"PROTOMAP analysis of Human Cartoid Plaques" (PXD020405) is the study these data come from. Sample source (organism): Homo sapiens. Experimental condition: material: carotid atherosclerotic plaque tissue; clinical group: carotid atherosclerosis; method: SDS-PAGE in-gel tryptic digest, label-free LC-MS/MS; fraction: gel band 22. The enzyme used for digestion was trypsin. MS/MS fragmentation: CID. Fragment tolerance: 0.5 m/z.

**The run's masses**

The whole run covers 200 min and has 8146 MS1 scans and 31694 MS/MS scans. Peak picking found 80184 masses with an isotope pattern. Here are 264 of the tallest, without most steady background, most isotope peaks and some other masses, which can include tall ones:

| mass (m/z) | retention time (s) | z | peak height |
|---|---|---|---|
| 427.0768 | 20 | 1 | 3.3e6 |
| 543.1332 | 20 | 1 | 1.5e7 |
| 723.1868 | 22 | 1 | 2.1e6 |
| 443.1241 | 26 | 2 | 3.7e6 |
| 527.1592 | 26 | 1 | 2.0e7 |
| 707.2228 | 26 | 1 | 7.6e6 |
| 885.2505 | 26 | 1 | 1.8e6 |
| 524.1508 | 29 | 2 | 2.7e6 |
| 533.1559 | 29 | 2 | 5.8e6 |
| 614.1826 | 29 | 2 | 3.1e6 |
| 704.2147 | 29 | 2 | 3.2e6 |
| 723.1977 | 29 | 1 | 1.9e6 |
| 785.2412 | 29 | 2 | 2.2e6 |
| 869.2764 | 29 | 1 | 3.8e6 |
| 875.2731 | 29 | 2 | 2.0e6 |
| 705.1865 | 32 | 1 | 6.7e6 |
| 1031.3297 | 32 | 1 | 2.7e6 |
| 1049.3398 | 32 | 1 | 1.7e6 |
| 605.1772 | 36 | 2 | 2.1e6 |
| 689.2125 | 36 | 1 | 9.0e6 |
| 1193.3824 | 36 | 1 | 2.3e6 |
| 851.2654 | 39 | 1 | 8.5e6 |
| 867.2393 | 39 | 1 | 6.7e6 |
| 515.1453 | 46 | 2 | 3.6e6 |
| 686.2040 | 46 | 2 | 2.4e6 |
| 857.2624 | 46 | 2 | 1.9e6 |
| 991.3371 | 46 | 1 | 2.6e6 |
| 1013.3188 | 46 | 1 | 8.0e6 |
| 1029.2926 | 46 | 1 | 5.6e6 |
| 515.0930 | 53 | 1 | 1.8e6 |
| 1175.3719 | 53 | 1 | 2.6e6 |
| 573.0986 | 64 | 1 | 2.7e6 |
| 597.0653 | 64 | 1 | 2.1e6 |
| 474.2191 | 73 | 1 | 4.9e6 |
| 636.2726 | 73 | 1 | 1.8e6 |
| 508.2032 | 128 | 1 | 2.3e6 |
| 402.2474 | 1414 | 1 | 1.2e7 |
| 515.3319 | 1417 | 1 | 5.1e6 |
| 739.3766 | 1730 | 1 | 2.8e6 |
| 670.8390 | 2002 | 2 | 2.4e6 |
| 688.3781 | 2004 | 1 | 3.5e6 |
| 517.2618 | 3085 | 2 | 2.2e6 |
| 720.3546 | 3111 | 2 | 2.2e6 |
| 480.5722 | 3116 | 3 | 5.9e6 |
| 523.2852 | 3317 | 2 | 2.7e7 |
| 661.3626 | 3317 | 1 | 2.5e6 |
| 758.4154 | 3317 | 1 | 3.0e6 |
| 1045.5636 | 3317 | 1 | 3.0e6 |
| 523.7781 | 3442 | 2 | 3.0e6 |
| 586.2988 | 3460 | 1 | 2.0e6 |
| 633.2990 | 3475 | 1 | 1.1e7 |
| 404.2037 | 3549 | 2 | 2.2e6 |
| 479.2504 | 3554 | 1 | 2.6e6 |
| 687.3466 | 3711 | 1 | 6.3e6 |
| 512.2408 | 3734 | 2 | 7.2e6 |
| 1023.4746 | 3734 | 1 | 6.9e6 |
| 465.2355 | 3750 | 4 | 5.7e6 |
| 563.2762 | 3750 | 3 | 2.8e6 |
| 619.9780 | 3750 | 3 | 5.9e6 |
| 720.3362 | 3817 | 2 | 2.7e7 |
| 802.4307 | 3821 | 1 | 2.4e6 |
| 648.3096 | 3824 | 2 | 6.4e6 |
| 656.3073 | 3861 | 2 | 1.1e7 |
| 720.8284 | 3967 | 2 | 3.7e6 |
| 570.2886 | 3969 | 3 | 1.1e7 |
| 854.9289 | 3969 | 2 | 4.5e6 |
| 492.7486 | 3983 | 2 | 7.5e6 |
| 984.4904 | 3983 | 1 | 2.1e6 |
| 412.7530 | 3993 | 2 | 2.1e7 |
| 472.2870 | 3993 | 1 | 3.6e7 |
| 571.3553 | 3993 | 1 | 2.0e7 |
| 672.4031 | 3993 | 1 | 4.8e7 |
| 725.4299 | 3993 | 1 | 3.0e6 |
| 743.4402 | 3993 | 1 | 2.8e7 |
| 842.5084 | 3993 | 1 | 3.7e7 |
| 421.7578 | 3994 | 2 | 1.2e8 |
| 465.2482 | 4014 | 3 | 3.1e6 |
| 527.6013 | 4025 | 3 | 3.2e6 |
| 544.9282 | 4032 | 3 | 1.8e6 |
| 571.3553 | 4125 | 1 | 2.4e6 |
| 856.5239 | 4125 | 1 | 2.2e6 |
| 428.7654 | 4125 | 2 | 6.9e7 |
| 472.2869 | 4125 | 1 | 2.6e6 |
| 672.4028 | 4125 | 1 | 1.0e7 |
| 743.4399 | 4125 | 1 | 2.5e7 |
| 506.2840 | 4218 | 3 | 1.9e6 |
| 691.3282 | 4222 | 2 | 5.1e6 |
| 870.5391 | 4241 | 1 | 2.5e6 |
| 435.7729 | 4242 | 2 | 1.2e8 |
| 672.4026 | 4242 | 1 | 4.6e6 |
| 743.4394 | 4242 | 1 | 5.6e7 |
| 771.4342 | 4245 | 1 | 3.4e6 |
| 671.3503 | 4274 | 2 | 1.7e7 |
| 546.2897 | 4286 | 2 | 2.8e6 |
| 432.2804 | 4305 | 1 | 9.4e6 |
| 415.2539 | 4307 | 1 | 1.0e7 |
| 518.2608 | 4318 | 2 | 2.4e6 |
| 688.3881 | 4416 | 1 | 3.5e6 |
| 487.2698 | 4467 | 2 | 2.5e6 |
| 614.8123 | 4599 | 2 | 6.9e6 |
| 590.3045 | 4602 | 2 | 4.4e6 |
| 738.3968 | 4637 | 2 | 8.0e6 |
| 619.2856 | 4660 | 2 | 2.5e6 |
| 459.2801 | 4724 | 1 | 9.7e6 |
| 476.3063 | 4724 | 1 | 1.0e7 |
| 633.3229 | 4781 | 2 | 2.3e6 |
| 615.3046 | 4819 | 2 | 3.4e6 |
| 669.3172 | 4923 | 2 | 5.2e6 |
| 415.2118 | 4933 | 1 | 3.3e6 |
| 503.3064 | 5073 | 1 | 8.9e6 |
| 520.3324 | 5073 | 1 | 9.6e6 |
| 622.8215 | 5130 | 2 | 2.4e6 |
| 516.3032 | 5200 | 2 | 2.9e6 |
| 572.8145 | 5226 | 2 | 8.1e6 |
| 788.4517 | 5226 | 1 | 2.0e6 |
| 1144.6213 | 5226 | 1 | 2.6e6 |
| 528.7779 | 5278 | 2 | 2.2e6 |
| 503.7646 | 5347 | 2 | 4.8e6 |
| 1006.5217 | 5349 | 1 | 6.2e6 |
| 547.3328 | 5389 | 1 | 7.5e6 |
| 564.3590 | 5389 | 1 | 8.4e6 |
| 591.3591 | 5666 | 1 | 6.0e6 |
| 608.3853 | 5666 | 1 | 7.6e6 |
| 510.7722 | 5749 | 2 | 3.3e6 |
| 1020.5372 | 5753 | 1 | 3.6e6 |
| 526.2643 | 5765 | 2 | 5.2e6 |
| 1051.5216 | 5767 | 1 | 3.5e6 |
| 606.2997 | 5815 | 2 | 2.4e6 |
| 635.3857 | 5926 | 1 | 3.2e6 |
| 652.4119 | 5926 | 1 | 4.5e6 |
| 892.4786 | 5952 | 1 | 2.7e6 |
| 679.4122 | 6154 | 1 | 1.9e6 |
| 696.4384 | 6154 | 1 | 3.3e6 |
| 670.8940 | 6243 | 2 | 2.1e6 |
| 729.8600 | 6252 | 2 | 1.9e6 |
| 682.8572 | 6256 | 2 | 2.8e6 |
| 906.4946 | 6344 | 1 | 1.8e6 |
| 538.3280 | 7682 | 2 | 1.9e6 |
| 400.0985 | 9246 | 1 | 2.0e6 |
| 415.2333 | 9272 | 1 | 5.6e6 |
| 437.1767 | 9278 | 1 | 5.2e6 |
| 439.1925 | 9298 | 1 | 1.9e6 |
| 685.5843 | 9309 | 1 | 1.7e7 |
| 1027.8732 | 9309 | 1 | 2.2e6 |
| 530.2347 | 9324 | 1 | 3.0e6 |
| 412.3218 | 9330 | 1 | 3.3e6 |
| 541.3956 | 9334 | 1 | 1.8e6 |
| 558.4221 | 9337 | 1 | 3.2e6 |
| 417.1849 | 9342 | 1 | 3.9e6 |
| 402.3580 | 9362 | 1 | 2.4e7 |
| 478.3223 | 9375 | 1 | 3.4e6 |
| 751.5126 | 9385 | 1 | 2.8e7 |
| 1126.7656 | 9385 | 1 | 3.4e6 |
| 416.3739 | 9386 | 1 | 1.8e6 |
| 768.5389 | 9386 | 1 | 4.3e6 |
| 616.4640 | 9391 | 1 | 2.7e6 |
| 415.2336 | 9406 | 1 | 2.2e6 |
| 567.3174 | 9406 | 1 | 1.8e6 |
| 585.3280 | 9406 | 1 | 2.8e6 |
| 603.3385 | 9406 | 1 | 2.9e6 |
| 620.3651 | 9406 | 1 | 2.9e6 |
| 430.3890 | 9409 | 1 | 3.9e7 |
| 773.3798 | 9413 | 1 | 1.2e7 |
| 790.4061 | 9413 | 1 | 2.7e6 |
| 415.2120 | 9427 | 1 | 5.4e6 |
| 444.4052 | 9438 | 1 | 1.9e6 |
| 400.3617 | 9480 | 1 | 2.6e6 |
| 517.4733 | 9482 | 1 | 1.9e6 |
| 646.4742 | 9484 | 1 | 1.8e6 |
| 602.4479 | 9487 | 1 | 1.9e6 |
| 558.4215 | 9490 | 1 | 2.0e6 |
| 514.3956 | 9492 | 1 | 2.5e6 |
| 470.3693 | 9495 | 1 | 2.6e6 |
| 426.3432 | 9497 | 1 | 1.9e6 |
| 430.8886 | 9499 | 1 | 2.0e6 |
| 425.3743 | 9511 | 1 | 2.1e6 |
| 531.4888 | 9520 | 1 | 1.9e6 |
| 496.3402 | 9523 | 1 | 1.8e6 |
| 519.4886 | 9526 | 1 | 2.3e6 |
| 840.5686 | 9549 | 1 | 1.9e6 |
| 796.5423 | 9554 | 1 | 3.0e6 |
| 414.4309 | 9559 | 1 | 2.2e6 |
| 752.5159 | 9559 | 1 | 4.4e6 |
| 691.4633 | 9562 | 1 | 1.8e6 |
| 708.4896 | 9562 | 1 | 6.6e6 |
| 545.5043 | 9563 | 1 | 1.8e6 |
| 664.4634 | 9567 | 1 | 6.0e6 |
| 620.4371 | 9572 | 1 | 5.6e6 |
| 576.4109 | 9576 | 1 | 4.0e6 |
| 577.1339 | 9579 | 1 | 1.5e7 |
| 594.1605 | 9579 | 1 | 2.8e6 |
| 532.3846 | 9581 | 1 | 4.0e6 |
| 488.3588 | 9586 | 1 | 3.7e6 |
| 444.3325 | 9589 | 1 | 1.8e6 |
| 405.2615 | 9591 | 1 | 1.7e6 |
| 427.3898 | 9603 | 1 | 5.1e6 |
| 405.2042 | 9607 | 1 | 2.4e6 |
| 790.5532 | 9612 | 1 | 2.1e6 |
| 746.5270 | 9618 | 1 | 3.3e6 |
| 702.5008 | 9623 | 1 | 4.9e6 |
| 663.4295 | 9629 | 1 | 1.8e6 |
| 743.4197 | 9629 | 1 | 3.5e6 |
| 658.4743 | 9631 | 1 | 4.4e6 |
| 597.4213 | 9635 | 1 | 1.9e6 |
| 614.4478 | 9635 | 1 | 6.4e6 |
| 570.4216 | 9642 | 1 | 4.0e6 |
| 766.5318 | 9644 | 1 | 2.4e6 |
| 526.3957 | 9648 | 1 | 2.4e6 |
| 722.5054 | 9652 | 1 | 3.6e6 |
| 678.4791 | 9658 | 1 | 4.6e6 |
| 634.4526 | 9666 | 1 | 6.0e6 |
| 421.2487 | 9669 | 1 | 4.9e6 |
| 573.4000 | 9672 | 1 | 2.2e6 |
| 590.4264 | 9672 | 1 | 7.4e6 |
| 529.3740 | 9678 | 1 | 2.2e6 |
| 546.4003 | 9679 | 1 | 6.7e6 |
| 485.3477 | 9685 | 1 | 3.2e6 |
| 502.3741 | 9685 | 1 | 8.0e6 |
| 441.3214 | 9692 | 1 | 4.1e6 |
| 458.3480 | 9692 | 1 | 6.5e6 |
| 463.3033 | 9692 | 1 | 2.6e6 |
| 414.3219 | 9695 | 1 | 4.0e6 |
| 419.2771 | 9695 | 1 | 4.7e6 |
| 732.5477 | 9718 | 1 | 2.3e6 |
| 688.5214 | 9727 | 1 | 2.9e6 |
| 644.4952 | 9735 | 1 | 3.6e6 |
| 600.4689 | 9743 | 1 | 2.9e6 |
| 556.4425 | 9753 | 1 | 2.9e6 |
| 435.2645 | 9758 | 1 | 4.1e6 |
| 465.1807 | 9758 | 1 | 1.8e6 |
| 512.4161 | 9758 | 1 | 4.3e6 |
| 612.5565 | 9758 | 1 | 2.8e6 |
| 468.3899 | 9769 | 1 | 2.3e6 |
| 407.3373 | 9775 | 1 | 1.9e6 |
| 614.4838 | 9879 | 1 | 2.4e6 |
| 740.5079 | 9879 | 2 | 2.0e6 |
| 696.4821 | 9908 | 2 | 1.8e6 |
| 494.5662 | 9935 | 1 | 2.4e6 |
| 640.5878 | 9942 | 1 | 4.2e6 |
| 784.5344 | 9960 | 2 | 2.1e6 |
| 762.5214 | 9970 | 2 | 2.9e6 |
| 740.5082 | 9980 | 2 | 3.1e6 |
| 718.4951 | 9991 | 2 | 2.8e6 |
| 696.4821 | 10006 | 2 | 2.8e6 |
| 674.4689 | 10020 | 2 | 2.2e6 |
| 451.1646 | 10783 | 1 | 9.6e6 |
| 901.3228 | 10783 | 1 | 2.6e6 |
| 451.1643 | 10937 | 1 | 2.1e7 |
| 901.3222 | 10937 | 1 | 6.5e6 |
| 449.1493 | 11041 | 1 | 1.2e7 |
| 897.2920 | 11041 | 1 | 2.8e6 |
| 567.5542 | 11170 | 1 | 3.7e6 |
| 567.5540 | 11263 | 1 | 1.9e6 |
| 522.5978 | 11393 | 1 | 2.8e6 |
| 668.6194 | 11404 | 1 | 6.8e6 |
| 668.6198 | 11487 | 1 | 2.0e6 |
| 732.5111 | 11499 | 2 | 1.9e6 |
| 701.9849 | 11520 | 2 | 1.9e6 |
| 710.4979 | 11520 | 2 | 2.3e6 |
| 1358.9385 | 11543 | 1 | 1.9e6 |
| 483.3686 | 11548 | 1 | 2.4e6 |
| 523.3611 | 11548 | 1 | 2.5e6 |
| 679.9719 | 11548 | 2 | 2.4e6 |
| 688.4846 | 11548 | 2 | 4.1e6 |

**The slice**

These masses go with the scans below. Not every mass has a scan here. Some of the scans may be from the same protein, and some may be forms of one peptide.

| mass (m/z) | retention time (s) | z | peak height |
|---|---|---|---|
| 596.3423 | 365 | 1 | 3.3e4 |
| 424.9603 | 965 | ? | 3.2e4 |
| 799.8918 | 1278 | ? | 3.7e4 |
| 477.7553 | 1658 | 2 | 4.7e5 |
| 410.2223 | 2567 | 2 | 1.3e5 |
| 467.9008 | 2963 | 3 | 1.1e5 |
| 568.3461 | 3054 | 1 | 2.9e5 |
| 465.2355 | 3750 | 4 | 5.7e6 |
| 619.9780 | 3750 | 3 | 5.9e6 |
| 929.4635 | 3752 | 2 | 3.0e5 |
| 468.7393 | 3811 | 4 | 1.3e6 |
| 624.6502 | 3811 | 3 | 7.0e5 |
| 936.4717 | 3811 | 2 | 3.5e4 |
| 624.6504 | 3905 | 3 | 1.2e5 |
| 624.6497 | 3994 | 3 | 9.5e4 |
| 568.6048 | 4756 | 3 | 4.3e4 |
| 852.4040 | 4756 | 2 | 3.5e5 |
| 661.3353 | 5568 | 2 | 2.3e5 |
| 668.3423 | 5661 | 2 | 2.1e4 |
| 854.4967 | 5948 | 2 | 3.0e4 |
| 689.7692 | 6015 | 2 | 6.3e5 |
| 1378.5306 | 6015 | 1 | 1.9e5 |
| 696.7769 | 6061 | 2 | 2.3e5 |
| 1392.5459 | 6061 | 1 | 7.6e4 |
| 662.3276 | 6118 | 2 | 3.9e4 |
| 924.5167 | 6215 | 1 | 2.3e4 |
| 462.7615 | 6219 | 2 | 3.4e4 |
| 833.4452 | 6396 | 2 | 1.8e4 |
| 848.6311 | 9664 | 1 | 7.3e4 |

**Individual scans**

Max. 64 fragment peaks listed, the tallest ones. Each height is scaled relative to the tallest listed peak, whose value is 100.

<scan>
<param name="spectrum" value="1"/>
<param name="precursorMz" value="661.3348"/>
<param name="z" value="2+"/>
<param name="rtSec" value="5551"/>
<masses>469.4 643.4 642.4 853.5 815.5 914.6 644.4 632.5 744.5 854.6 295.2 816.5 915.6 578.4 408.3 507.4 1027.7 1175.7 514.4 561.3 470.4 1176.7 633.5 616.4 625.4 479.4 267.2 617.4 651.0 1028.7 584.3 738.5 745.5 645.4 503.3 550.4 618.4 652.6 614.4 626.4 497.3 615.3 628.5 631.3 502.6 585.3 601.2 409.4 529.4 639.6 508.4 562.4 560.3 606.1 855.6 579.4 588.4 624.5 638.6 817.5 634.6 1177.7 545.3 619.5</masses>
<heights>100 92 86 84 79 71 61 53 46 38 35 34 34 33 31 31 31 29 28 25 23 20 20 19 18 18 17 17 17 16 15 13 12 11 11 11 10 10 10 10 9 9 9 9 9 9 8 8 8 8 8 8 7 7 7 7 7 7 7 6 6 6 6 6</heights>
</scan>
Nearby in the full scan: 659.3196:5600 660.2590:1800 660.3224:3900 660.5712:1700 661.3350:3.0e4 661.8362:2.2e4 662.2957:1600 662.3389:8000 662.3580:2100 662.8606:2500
What each peak is: 267.2 a2, 295.2 b2, 408.3 b3, 409.4 b3 iso1, 469.4 y4, 470.4 y4 iso1, 479.4 a4, 507.4 b4, 508.4 b4 iso1, 514.4 y9^2, 550.4 a5, 560.3 b5-H2O, 578.4 b5, 579.4 b5 iso1, 584.3 y5, 652.6 parent-H2O^2, 738.5 b6, 744.5 y6, 745.5 y6 iso1, 815.5 y7, 816.5 y7 iso1, 853.5 b7, 854.6 b7 iso1, 914.6 y8, 915.6 y8 iso1, 1027.7 y9, 1028.7 y9 iso1, 1175.7 b10, 1176.7 b10 iso1
Likeliest peptide: FFIVAC[Carbamidomethyl]DPPQK
Confidence: very high

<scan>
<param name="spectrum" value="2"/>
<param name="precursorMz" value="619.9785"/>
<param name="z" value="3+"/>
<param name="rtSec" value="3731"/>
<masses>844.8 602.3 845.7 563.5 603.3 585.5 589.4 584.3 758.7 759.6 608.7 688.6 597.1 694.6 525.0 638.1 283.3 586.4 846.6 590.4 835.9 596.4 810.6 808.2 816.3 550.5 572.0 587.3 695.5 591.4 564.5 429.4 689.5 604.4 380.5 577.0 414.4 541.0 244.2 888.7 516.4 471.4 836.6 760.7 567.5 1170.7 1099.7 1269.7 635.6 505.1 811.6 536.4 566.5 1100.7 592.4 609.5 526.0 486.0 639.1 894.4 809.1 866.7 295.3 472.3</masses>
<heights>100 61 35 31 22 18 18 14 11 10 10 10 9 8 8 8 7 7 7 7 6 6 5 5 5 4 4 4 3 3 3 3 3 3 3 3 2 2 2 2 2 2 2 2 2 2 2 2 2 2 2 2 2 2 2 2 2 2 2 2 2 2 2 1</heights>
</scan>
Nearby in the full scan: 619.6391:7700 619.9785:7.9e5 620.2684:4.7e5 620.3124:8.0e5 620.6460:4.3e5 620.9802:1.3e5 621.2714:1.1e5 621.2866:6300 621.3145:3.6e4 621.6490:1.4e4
What each peak is: 244.2 y2, 380.5 y7^2, 429.4 y4, 471.4 b5, 525.0 y9^2, 550.5 b10^2, 563.5 y15^3, 577.0 b11-H2O^2, 584.3 b6, 589.4 y5 or y10^2, 638.1 y11^2, 688.6 y6, 689.5 y6 iso1, 694.6 y12^2, 758.7 y13^2, 808.2 b15^2, 810.6 b8, 811.6 b8 iso1, 816.3 y14^2, 844.8 y15^2, 888.7 y8, 1099.7 b10, 1170.7 b11
Likeliest peptide: AVGDKLPEC[Carbamidomethyl]EAVC[Carbamidomethyl]GKPK
Confidence: very high

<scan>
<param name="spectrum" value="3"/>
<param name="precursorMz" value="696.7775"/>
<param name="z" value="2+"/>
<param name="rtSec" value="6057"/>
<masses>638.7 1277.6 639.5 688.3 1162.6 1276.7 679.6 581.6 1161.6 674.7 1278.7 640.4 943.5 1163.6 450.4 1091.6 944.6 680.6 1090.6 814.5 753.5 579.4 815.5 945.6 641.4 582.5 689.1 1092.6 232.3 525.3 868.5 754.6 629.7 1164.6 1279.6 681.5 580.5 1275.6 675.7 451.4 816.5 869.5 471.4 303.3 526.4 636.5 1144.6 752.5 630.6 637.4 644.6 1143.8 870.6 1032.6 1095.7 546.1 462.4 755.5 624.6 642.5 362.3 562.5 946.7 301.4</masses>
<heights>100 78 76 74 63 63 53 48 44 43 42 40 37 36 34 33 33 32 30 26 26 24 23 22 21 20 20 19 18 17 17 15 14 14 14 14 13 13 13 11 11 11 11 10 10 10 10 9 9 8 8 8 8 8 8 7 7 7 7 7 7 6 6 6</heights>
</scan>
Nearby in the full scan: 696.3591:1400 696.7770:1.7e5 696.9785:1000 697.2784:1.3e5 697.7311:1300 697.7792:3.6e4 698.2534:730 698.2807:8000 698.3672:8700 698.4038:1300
What each peak is: 232.3 y2, 303.3 y3, 362.3 b3, 450.4 y4, 451.4 y4 iso1, 525.3 b4, 562.5 y5-NH3, 579.4 y5, 688.3 parent-H2O^2, 753.5 y6, 754.6 y6 iso1, 814.5 b6, 868.5 y7, 869.5 y7 iso1, 943.5 b7, 1090.6 b8, 1161.6 b9, 1275.6 b10
Likeliest peptide: MTEYDC[Propionamide]EFANV
Confidence: high

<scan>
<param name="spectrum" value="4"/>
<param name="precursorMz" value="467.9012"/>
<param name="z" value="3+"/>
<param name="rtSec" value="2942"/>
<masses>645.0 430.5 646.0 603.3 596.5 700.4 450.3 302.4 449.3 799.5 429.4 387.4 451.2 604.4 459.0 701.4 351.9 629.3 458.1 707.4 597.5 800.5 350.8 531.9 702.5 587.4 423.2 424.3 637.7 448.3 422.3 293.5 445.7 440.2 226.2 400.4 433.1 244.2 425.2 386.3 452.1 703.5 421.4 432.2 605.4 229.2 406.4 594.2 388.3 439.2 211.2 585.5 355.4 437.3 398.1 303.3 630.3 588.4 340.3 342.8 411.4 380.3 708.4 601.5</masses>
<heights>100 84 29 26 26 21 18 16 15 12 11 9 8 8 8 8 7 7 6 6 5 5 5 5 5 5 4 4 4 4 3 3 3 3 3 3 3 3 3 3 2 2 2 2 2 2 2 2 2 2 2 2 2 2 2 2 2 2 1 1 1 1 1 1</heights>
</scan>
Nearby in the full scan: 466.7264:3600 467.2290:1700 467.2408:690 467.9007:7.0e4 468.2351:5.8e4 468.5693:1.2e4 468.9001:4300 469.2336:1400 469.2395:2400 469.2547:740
What each peak is: 244.2 y2, 302.4 y5^2, 350.8 b6^2, 351.9 y6^2, 387.4 y7^2, 400.4 b7^2, 429.4 y4, 430.5 y11^3, 531.9 y9^2, 596.5 y10^2, 603.3 y5, 604.4 y5 iso1, 629.3 b5, 630.3 b5 iso1, 645.0 y11^2, 700.4 b6, 701.4 b6 iso1, 799.5 b7, 800.5 b7 iso1
Likeliest peptide: LPEC[Carbamidomethyl]EAVC[Propionamide]GKPK
Confidence: high

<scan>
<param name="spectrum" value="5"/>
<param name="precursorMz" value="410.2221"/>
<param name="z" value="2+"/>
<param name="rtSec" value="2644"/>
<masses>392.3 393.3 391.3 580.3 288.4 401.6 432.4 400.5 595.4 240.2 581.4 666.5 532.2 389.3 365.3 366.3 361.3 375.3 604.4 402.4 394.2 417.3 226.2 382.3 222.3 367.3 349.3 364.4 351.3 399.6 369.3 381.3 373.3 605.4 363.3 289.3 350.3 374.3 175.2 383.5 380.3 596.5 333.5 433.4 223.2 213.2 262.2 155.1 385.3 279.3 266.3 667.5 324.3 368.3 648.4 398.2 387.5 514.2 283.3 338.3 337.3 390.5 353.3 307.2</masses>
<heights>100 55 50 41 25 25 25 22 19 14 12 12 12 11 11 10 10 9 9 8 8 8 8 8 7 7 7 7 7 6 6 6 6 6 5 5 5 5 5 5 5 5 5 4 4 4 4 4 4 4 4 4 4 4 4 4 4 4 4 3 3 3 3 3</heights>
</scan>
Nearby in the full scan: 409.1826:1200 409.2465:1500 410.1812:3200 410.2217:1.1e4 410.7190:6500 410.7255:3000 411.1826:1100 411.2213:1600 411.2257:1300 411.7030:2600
What each peak is: 175.2 y1, 288.4 y2 or b3, 532.2 b5 or y4
Likeliest peptide: EGTLMIR
Confidence: very low
Alternative assignments: SSLM[Oxidation]PLR (very low); SPTM[Oxidation]VLR (very low)

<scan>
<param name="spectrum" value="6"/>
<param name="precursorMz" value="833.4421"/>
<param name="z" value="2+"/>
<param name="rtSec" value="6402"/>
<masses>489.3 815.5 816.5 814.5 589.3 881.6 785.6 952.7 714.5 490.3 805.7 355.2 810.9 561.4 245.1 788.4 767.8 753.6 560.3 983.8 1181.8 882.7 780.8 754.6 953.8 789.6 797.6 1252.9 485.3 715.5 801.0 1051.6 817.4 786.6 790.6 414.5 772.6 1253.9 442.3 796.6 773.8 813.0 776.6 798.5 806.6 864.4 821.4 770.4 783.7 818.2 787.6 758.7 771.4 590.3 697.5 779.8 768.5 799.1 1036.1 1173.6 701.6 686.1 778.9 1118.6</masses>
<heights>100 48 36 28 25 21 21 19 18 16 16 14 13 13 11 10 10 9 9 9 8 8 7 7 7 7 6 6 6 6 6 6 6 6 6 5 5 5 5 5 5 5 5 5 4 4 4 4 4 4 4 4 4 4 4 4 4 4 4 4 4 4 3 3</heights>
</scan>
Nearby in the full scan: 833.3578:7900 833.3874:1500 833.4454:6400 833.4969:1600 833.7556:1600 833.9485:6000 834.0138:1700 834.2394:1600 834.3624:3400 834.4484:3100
What each peak is: 414.5 y4, 485.3 y5, 697.5 b7-NH3, 714.5 b7, 715.5 b7 iso1, 785.6 b8, 786.6 b8 iso1, 881.6 y9, 952.7 y10, 953.8 y10 iso1, 1181.8 b12, 1252.9 b13, 1253.9 b13 iso1
Likeliest peptide: QGQETAVAPSLVAPALN
Confidence: very low

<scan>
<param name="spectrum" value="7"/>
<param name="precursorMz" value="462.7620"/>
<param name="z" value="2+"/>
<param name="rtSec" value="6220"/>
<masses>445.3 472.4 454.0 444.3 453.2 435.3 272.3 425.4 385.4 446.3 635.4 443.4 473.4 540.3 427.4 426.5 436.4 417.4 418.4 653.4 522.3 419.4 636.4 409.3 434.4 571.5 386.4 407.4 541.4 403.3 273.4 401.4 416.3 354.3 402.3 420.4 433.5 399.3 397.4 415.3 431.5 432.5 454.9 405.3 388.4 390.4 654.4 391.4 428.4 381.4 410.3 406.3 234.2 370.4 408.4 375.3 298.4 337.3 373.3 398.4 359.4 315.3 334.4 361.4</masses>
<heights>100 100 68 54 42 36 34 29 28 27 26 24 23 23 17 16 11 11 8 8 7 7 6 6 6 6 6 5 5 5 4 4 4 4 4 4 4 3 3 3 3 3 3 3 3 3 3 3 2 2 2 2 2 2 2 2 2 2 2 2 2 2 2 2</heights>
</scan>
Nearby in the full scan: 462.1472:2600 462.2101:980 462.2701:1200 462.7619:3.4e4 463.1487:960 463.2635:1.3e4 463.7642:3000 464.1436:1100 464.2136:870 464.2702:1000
What each peak is: 272.3 y2, 385.4 y3, 386.4 y3 iso1, 403.3 b4, 427.4 y7^2, 454.0 parent-H2O^2, 540.3 b5, 541.4 b5 iso1, 635.4 b6-H2O, 636.4 b6-H2O iso1, 653.4 b6, 654.4 b6 iso1
Likeliest peptide: APHPHIPR
Confidence: high

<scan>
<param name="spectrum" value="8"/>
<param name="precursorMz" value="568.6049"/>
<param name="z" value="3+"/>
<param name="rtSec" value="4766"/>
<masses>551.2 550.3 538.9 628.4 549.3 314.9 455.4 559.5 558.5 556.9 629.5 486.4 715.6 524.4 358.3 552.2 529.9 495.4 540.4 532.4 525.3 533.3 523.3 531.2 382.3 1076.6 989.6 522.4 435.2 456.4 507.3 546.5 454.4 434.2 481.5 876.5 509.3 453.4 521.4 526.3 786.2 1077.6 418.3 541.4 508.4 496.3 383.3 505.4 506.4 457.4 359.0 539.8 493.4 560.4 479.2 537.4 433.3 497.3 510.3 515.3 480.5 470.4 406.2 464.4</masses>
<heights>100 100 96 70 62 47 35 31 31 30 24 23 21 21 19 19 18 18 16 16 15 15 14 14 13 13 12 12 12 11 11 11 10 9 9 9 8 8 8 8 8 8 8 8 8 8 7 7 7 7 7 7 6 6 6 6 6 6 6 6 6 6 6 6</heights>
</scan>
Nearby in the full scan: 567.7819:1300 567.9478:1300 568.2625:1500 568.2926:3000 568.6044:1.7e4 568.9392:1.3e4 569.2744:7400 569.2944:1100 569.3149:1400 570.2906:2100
What each peak is: 314.9 y5^2, 418.3 y3, 495.4 b10^2, 529.9 b11-H2O^2, 531.2 y4, 538.9 b11^2, 628.4 y5, 629.5 y5 iso1, 715.6 y6, 876.5 b9, 989.6 b10, 1076.6 b11, 1077.6 b11 iso1
Likeliest peptide: [Gln->pyro-Glu]-QPSPSHDGSLSPLQDR
Confidence: high

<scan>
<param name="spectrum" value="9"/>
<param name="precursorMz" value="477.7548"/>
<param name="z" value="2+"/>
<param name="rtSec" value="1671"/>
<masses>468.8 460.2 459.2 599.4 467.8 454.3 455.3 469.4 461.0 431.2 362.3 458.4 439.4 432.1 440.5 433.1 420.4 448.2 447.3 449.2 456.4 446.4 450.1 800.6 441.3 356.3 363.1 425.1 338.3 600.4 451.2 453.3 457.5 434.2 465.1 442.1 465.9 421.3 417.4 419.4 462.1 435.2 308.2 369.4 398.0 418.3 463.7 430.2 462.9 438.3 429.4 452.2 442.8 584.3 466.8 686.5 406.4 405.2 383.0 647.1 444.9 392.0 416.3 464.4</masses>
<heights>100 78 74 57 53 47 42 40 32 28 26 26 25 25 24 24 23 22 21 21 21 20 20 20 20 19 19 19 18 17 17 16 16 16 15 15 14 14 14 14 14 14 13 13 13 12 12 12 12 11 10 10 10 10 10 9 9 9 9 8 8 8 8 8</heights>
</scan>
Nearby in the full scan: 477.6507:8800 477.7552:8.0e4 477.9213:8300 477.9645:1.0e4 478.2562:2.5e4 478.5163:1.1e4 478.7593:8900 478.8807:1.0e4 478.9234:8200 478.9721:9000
What each peak is: 356.3 b5, 453.3 b6, 468.8 parent-H2O^2, 599.4 y6, 600.4 y6 iso1, 686.5 y7, 800.6 y9
Likeliest peptide: GPGGSPGGLQK
Confidence: very high

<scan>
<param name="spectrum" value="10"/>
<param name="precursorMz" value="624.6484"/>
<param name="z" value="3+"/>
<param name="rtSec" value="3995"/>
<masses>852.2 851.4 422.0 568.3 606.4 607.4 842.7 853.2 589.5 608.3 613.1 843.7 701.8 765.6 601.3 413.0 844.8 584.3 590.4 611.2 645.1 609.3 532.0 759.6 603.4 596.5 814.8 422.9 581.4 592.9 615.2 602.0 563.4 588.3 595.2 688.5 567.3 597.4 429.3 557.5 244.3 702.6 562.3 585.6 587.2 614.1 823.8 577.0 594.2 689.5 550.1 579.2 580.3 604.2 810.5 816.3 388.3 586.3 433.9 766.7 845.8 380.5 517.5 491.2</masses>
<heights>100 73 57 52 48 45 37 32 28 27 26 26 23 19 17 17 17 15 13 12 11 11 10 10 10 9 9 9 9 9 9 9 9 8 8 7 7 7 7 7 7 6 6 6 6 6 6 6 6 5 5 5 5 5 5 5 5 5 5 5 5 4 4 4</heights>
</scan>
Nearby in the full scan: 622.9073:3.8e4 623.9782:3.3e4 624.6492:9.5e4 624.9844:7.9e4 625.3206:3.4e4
Against scan 2, this peptide measures about 14.01 Da heavier. Recurring here: scan 2's b8, y2, y4 and y6. Shifted by that mass, divided by the ion's charge: scan 2's b10^2 to 557.5, y9^2 to 532.0, y11^2 to 645.1, y12^2 to 701.8, y13^2 to 765.6.
What each peak is: 244.3 y2, 429.3 y4, 532.0 y9^2, 557.5 b10^2, 568.3 y15^3, 589.5 y5, 590.4 y5 iso1, 592.9 b11^2, 596.5 y10^2, 601.3 y16^3, 645.1 y11^2, 688.5 y6, 701.8 y12^2, 759.6 y7, 765.6 y13^2, 810.5 b8, 842.7 y15-H2O^2, 851.4 y15^2
Likeliest peptide: AVGDKLPEC[Carbamidomethyl]E[Methyl]AVC[Carbamidomethyl]GKPK
Confidence: moderate
Alternative assignments: AVGDKLPE[Methyl]C[Carbamidomethyl]EAVC[Carbamidomethyl]GKPK (very low)

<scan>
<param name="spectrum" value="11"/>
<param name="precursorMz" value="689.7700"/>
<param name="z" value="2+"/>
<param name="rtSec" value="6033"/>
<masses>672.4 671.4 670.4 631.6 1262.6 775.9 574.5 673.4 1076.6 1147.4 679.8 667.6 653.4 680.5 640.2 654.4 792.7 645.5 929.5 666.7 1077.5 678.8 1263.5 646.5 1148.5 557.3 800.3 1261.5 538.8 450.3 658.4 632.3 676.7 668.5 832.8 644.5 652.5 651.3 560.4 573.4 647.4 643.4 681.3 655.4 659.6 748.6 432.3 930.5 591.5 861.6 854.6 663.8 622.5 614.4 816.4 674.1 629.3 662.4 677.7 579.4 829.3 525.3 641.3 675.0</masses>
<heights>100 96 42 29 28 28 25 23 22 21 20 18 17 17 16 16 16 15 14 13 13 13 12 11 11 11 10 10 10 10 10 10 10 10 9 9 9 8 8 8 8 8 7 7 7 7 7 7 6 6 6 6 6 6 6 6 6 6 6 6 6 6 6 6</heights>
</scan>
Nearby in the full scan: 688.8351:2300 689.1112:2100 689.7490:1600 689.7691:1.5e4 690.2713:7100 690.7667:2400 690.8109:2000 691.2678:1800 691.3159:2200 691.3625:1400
Against scan 3, this peptide measures about 14.02 Da lighter. Shared peaks include that scan's b4, y4 and y5. Shifted by that mass: scan 3's b6 to 800.3, b7 to 929.5, b8 to 1076.6, b9 to 1147.4, b10 to 1261.5.
What each peak is: 432.3 y4-H2O, 450.3 y4, 525.3 b4, 579.4 y5, 640.2 b5, 641.3 b5 iso1, 800.3 b6, 854.6 y7, 929.5 b7, 930.5 b7 iso1, 1076.6 b8, 1077.5 b8 iso1, 1147.4 b9, 1148.5 b9 iso1, 1261.5 b10
Likeliest peptide: MTEYDC[Carbamidomethyl]EFANV
Confidence: high

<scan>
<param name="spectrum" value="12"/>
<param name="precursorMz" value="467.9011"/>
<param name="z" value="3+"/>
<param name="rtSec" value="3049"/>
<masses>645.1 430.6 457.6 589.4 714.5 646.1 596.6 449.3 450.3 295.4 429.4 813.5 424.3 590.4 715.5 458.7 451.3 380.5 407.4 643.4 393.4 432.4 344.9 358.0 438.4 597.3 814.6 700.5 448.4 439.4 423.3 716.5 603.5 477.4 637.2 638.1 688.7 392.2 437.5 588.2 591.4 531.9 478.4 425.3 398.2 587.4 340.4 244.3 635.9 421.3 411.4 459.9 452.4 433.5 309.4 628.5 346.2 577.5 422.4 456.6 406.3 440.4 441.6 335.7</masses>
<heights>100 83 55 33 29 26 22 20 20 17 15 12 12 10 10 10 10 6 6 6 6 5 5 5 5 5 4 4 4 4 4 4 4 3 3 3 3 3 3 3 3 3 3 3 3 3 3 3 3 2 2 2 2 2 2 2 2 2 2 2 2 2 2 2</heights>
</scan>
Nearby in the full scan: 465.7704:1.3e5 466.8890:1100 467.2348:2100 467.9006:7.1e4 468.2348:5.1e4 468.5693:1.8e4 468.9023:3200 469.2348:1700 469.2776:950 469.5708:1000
The same precursor as scan 4, but 2 min later. A modification may sit on another residue here, which would move the fragments between the two sites. Recurring here: that scan's y2, y4, y9^2, y10^2, y11^2 and y11^3.
What each peak is: 244.3 y2, 295.4 y5^2, 344.9 y6^2, 411.4 y4-H2O, 429.4 y4, 430.6 y11^3, 531.9 y9^2, 589.4 y5, 590.4 y5 iso1, 596.6 y10^2, 643.4 b5, 645.1 y11^2, 714.5 b6, 715.5 b6 iso1, 813.5 b7, 814.6 b7 iso1
Likeliest peptide: LPEC[Carbamidomethyl]E[Methyl]AVC[Carbamidomethyl]GKPK
Confidence: high
Alternative assignments: LPE[Methyl]C[Carbamidomethyl]EAVC[Carbamidomethyl]GKPK (very low)

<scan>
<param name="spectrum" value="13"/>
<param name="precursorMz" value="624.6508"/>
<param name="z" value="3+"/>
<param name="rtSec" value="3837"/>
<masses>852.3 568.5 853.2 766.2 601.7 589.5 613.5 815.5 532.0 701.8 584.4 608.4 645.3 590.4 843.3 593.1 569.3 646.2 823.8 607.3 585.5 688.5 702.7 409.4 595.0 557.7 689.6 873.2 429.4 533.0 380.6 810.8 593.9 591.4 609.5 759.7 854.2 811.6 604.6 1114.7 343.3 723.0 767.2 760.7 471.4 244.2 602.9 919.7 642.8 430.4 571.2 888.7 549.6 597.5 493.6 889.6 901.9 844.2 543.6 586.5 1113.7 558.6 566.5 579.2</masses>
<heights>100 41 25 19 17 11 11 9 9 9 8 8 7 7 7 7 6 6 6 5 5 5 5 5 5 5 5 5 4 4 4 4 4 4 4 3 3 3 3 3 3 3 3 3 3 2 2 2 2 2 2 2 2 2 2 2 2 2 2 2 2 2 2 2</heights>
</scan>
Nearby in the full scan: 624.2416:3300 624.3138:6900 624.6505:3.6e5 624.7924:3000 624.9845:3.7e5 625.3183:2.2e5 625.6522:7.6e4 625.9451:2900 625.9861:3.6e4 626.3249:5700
Against scan 2, this peptide measures about 14.02 Da heavier. Recurring here: that scan's b5, b6, y2, y4, y6 and y8. Shifted by that mass, divided by the ion's charge: that scan's b10 to 1113.7, y9^2 to 532.0, y12^2 to 701.8.
What each peak is: 244.2 y2, 343.3 b4, 429.4 y4, 471.4 b5, 532.0 y9^2, 584.4 b6, 589.5 y5, 593.1 b11^2, 688.5 y6, 701.8 y12^2, 759.7 y7, 888.7 y8, 1113.7 b10
Likeliest peptide: AVGDKLPEC[Propionamide]EAVC[Carbamidomethyl]GKPK
Confidence: high

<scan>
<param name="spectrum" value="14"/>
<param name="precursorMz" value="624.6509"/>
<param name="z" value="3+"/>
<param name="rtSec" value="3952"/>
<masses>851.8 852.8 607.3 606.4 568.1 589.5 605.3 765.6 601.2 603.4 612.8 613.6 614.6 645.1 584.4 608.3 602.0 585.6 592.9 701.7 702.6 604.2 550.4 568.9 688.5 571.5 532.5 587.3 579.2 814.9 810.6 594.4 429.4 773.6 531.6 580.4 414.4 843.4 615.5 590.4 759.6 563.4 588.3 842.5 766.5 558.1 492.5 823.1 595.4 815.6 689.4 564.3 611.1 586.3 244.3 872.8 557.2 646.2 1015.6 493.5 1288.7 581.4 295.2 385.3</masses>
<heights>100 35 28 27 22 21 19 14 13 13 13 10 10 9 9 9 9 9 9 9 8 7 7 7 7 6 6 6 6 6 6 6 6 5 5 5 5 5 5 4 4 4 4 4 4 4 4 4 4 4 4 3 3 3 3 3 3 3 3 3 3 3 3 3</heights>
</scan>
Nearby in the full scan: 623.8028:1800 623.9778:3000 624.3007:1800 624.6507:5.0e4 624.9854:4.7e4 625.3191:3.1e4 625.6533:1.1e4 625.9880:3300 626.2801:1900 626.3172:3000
Same precursor as scan 13, but 2 min later. A modification may sit on another residue here, which would move the fragments between the two sites. The peaks in common include that scan's b6, y2, y4 and y12^2.
What each peak is: 244.3 y2, 429.4 y4, 550.4 b10^2, 568.1 y15^3, 584.4 b6, 601.2 y16^3, 603.4 y5, 645.1 y11^2, 701.7 y12^2, 765.6 y13^2, 773.6 y7, 810.6 b8, 823.1 y14^2, 851.8 y15^2, 1288.7 y11
Likeliest peptide: AVGDKLPEC[Carbamidomethyl]EAVC[Propionamide]GKPK
Confidence: moderate

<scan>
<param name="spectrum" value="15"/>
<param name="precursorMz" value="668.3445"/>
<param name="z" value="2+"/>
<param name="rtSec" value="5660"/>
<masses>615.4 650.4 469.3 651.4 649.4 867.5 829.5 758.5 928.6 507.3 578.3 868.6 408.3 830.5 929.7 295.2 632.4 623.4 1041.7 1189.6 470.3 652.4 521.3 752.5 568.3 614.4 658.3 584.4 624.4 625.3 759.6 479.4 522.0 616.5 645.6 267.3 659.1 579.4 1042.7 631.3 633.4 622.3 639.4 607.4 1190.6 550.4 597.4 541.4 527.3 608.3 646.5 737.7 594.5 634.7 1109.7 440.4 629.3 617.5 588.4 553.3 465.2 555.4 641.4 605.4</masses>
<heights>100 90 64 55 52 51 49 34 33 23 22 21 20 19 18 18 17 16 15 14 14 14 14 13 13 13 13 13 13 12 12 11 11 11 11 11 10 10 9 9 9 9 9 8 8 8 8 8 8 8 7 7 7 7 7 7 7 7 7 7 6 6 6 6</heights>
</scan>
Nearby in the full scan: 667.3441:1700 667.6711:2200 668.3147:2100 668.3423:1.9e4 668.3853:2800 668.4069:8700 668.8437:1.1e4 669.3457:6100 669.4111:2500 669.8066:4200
Compared with scan 1, the neutral mass is about 14.02 Da heavier. The peaks in common include scan 1's b2, b3, b4, b5, y4 and y5. Shifted by that mass: scan 1's b6 to 752.5, b7 to 867.5, b10 to 1189.6, y6 to 758.5, y7 to 829.5.
What each peak is: 267.3 a2, 295.2 b2, 408.3 b3, 469.3 y4, 470.3 y4 iso1, 479.4 a4, 507.3 b4, 521.3 y9^2, 550.4 a5, 578.3 b5, 579.4 b5 iso1, 584.4 y5, 752.5 b6, 758.5 y6, 759.6 y6 iso1, 829.5 y7, 830.5 y7 iso1, 867.5 b7, 868.6 b7 iso1, 928.6 y8, 929.7 y8 iso1, 1041.7 y9, 1042.7 y9 iso1, 1189.6 b10, 1190.6 b10 iso1
Likeliest peptide: FFIVAC[Propionamide]DPPQK
Confidence: high

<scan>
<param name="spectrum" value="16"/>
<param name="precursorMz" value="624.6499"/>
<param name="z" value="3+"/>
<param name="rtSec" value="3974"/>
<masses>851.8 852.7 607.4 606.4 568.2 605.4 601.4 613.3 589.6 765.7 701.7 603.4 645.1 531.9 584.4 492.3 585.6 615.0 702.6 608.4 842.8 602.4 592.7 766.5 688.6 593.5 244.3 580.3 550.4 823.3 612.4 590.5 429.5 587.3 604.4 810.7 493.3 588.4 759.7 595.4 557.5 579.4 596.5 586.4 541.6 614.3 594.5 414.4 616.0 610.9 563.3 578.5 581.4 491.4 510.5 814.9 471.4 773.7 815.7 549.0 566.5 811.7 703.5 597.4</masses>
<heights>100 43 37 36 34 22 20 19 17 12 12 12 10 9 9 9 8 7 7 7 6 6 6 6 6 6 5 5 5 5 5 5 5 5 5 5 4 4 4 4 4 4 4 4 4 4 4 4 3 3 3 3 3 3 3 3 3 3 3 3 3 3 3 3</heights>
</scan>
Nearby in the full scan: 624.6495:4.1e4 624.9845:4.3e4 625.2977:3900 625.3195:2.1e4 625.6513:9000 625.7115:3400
Against scan 2, this peptide measures about 14.01 Da heavier. The peaks in common include scan 2's b5, b6, b8, y2, y4 and y6. Moved by the same mass, divided by the ion's charge: scan 2's y9^2 to 531.9, y11^2 to 645.1, y12^2 to 701.7, y13^2 to 765.7, y15^2 to 851.8.
What each peak is: 244.3 y2, 429.5 y4, 471.4 b5, 531.9 y9^2, 568.2 y15^3, 584.4 b6, 589.6 y5, 590.5 y5 iso1, 601.4 y16^3, 645.1 y11^2, 688.6 y6, 701.7 y12^2, 759.7 y7, 765.7 y13^2, 810.7 b8, 811.7 b8 iso1, 851.8 y15^2
Likeliest peptide: AVGDKLPEC[Carbamidomethyl]E[Methyl]AVC[Carbamidomethyl]GKPK
Confidence: moderate
Alternative assignments: AVGDKLPE[Methyl]C[Carbamidomethyl]EAVC[Carbamidomethyl]GKPK (very low); AVGDKLPEC[Carbamidomethyl]EAVC[Carbamidomethyl]GK[Methyl]PK (very low)

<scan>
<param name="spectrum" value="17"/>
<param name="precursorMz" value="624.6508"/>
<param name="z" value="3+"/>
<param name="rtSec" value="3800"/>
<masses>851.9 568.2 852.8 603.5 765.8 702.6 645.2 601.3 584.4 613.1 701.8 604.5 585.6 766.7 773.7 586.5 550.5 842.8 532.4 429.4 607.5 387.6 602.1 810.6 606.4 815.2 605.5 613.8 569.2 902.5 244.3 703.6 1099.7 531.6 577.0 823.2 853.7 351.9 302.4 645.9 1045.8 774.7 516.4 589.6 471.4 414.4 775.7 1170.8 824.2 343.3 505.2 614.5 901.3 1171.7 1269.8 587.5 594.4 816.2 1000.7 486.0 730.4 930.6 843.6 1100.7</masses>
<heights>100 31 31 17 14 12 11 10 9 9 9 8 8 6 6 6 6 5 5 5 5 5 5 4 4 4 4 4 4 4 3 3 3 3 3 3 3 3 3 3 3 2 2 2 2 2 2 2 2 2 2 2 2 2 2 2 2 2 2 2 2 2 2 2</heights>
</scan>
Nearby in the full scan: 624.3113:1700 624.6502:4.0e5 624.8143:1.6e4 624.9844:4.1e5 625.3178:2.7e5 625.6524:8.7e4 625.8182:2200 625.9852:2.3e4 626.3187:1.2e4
The same precursor as scan 13. A modification may sit on another residue here, which would move the fragments between the two sites. Shared peaks include scan 13's b4, b5, b6, y2, y4 and y12^2.
What each peak is: 244.3 y2, 302.4 y5^2, 343.3 b4, 351.9 y6^2, 429.4 y4, 471.4 b5, 550.5 b10^2, 568.2 y15^3, 584.4 b6, 601.3 y16^3, 603.5 y5, 604.5 y5 iso1, 645.2 y11^2, 701.8 y12^2, 702.6 y6, 703.6 y6 iso1, 765.8 y13^2, 773.7 y7, 774.7 y7 iso1, 810.6 b8, 815.2 b15^2, 823.2 y14^2, 851.9 y15^2, 901.3 y16^2, 902.5 y8, 1099.7 b10, 1100.7 b10 iso1, 1170.8 b11, 1171.7 b11 iso1, 1269.8 b12
Likeliest peptide: AVGDKLPEC[Carbamidomethyl]EAVC[Propionamide]GKPK
Confidence: high

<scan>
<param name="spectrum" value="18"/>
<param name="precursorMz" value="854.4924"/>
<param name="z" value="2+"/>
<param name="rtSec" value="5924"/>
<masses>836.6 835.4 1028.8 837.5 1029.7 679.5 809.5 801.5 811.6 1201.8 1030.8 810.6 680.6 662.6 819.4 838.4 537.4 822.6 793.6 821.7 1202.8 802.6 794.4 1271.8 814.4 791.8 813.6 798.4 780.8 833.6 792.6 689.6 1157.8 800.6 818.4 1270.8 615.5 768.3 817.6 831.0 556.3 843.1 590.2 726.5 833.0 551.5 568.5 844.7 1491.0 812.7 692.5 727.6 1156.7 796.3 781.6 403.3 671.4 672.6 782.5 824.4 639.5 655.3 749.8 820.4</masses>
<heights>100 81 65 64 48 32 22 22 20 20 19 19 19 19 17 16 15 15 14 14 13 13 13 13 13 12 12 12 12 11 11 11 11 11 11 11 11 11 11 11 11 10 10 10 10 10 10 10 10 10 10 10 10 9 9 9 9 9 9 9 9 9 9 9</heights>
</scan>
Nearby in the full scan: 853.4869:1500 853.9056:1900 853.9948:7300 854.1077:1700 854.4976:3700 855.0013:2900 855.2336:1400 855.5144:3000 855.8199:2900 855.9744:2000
What each peak is: 403.3 y4, 551.5 b5, 615.5 y6, 679.5 b6, 680.6 b6 iso1, 692.5 y13^2, 844.7 y8, 1028.8 y10, 1029.7 y10 iso1, 1156.7 y11, 1270.8 y12
Likeliest peptide: LPILNQPSTQIVANAK as its M+1 isotope
Confidence: low
Alternative assignments: LPILNQ[Deamidated]PSTQIVANAK (very low); LPILN[Deamidated]QPSTQIVANAK (very low); LPILNQPSTQ[Deamidated]IVANAK (very low)

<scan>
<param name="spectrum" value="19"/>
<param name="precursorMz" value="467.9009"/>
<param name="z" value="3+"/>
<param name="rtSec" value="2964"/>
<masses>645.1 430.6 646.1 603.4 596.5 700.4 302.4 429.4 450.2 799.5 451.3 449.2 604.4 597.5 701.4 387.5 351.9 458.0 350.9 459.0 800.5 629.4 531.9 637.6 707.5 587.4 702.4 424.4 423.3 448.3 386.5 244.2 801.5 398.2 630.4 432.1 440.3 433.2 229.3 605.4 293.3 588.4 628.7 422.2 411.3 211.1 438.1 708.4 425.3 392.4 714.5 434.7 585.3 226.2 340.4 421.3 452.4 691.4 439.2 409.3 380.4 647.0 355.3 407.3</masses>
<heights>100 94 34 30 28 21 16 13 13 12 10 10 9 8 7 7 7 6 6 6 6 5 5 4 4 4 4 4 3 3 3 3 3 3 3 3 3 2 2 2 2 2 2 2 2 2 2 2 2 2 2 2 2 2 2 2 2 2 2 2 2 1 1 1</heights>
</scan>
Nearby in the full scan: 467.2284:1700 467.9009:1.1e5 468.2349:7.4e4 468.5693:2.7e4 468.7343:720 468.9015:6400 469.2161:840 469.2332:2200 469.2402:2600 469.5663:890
Same precursor as scan 4 and at about the same time. Shared peaks include scan 4's y5, y5^2, y6^2, y7^2, y9^2, y10^2, y11^2 and y11^3.
What each peak is: 211.1 b2, 244.2 y2, 302.4 y5^2, 350.9 b6^2, 351.9 y6^2, 387.5 y7^2, 411.3 y4-H2O, 429.4 y4, 430.6 y11^3, 531.9 y9^2, 596.5 y10^2, 603.4 y5, 604.4 y5 iso1, 629.4 b5, 630.4 b5 iso1, 645.1 y11^2, 700.4 b6, 701.4 b6 iso1, 799.5 b7, 800.5 b7 iso1
Likeliest peptide: LPEC[Carbamidomethyl]EAVC[Propionamide]GKPK
Confidence: high

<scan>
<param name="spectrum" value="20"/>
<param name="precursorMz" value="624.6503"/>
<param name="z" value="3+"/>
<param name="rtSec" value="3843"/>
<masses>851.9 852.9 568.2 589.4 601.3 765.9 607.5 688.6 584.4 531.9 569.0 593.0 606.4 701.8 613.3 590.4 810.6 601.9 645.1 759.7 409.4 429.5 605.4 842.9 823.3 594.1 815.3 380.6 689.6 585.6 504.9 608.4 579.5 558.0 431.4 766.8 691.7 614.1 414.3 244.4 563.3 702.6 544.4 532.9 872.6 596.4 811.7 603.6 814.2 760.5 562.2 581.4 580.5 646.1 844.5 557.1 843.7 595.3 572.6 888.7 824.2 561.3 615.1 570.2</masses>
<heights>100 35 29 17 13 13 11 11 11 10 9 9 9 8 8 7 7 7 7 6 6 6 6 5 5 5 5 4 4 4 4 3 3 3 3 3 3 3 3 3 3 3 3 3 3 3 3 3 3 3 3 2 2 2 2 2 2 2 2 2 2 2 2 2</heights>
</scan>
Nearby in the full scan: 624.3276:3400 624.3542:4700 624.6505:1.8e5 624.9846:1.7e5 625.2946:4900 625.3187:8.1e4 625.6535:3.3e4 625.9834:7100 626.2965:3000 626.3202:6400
The same precursor as scan 13 and at about the same time. The peaks in common include scan 13's b11^2, y2, y4, y5, y6, y7, y8 and y9^2.
What each peak is: 244.4 y2, 429.5 y4, 531.9 y9^2, 568.2 y15^3, 589.4 y5, 590.4 y5 iso1, 593.0 b11^2, 601.3 y16^3, 688.6 y6, 689.6 y6 iso1, 759.7 y7, 760.5 y7 iso1, 765.9 y13^2, 810.6 b8, 811.7 b8 iso1, 851.9 y15^2, 888.7 y8
Likeliest peptide: AVGDKLPEC[Propionamide]EAVC[Carbamidomethyl]GKPK
Confidence: high

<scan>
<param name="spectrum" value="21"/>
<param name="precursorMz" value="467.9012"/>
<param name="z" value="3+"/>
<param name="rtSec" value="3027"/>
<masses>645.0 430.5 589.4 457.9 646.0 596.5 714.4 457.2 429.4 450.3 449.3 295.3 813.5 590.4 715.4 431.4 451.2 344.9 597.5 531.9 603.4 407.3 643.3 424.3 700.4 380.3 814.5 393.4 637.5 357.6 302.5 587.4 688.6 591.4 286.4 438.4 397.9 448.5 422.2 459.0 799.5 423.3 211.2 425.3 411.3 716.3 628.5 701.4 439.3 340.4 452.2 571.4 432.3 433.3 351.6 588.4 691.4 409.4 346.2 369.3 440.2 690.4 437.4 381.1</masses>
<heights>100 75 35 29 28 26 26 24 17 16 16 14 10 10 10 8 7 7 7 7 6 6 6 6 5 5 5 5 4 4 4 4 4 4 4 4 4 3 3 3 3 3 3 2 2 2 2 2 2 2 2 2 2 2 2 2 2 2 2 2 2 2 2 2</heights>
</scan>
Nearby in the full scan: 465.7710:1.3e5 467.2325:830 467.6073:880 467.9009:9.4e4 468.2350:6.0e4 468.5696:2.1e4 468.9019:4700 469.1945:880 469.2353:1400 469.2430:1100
The same precursor as scan 12 and at about the same time. Shared peaks include that scan's y4, y5, y5^2, y6^2, y9^2, y10^2, y11^2 and y11^3.
What each peak is: 211.2 b2, 295.3 y5^2, 340.4 b3, 344.9 y6^2, 380.3 y7^2, 411.3 y4-H2O, 429.4 y4, 430.5 y11^3, 531.9 y9^2, 589.4 y5, 590.4 y5 iso1, 596.5 y10^2, 628.5 b11^2, 643.3 b5, 645.0 y11^2, 714.4 b6, 715.4 b6 iso1, 813.5 b7, 814.5 b7 iso1
Likeliest peptide: LPEC[Carbamidomethyl]E[Methyl]AVC[Carbamidomethyl]GKPK
Confidence: high

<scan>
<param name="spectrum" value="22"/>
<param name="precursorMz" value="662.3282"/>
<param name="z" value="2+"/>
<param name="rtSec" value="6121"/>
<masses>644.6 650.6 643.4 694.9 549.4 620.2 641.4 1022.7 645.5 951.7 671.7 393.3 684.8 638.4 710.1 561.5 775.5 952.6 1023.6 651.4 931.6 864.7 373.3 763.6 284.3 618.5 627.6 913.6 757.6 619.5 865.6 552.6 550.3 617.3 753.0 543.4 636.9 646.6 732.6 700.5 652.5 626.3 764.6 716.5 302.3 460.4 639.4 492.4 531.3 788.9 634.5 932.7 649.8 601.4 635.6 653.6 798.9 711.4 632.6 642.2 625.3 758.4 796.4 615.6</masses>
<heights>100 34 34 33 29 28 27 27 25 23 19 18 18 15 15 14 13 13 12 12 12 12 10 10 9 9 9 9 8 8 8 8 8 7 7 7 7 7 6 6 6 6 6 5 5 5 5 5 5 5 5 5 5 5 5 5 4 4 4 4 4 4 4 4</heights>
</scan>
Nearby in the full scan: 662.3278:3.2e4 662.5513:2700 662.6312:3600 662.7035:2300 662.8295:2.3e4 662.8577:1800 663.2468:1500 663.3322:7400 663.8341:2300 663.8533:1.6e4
What each peak is: 284.3 b3-H2O, 302.3 b3, 373.3 b4, 393.3 y3, 460.4 b5, 492.4 y4, 531.3 y5-H2O, 543.4 b6-H2O, 549.4 y5, 550.3 y5 iso1, 561.5 b6 or y11^2, 650.6 y6, 651.4 y6 iso1, 757.6 b8-H2O, 758.4 b8-H2O iso1, 763.6 y7, 764.6 y7 iso1, 775.5 b8, 864.7 y8, 865.6 y8 iso1, 913.6 b10-H2O, 931.6 b10, 932.7 b10 iso1, 951.7 y9, 952.6 y9 iso1, 1022.7 y10, 1023.6 y10 iso1
Likeliest peptide: DSVASTITGVMDK
Confidence: very high

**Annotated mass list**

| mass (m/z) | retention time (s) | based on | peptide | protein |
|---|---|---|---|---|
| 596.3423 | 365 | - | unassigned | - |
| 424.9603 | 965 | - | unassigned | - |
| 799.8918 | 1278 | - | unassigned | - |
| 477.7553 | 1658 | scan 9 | GPGGSPGGLQK | PPP1R14A |
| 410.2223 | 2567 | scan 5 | EGTLMIR (only a guess) | - |
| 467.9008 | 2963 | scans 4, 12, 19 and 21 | LPEC[Carbamidomethyl]EAVC[Propionamide]GKPK | HP (or a close relative) |
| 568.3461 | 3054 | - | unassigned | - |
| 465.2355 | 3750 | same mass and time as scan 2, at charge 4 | AVGDKLPEC[Carbamidomethyl]EAVC[Carbamidomethyl]GKPK | HP (or a close relative) |
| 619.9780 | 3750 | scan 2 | AVGDKLPEC[Carbamidomethyl]EAVC[Carbamidomethyl]GKPK | HP (or a close relative) |
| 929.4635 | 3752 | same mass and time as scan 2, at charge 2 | AVGDKLPEC[Carbamidomethyl]EAVC[Carbamidomethyl]GKPK | HP (or a close relative) |
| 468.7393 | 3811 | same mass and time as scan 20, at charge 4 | AVGDKLPEC[Propionamide]EAVC[Carbamidomethyl]GKPK | HP (or a close relative) |
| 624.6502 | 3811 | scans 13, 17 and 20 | AVGDKLPEC[Propionamide]EAVC[Carbamidomethyl]GKPK | HP (or a close relative) |
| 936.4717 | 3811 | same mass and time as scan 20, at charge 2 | AVGDKLPEC[Propionamide]EAVC[Carbamidomethyl]GKPK | HP (or a close relative) |
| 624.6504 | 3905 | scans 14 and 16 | AVGDKLPEC[Carbamidomethyl]EAVC[Propionamide]GKPK (uncertain) | HP (or a close relative), if the peptide is right |
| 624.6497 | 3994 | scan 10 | AVGDKLPEC[Carbamidomethyl]E[Methyl]AVC[Carbamidomethyl]GKPK (site uncertain) | HP (or a close relative) |
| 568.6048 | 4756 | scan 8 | [Gln->pyro-Glu]-QPSPSHDGSLSPLQDR | PPP1R14A |
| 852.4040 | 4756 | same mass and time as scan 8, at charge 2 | [Gln->pyro-Glu]-QPSPSHDGSLSPLQDR | PPP1R14A |
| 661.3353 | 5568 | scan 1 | FFIVAC[Carbamidomethyl]DPPQK | RNASE6 |
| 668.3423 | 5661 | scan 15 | FFIVAC[Propionamide]DPPQK | RNASE6 |
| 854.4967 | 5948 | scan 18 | LPILNQPSTQIVANAK as its M+1 isotope (modification uncertain) | PLIN2 |
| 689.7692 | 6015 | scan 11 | MTEYDC[Carbamidomethyl]EFANV | DPT |
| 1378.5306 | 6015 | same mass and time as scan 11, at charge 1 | MTEYDC[Carbamidomethyl]EFANV | DPT |
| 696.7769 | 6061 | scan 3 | MTEYDC[Propionamide]EFANV | DPT |
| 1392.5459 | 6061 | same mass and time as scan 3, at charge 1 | MTEYDC[Propionamide]EFANV | DPT |
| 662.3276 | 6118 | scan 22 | DSVASTITGVMDK | PLIN2 |
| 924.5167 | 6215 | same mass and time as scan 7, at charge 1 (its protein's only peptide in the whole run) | APHPHIPR | HNF1A (rests on one peptide) |
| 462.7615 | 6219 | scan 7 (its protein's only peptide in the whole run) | APHPHIPR | HNF1A (rests on one peptide) |
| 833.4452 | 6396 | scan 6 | QGQETAVAPSLVAPALN (only a guess) | MAPRE1, if the peptide is right |
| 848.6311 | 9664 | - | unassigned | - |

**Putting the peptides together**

- Scans 2, 4, 10, 12, 13, 16, 17, 19, 20 and 21: 2 peptides of Haptoglobin (HP, P00738). These scans cover residues 137-153 of its 406 residues. Each could also come from a close relative. Scan 14 may belong here too.
- Scans 8 and 9: 2 peptides of Protein phosphatase 1 regulatory subunit 14A (PPP1R14A, Q96A00). These scans cover residues 22-32 and 126-141 of its 147 residues.
- Scans 18 and 22: 2 peptides of Perilipin-2 (PLIN2, Q99541). These scans cover residues 94-109 and 128-140 of its 437 residues.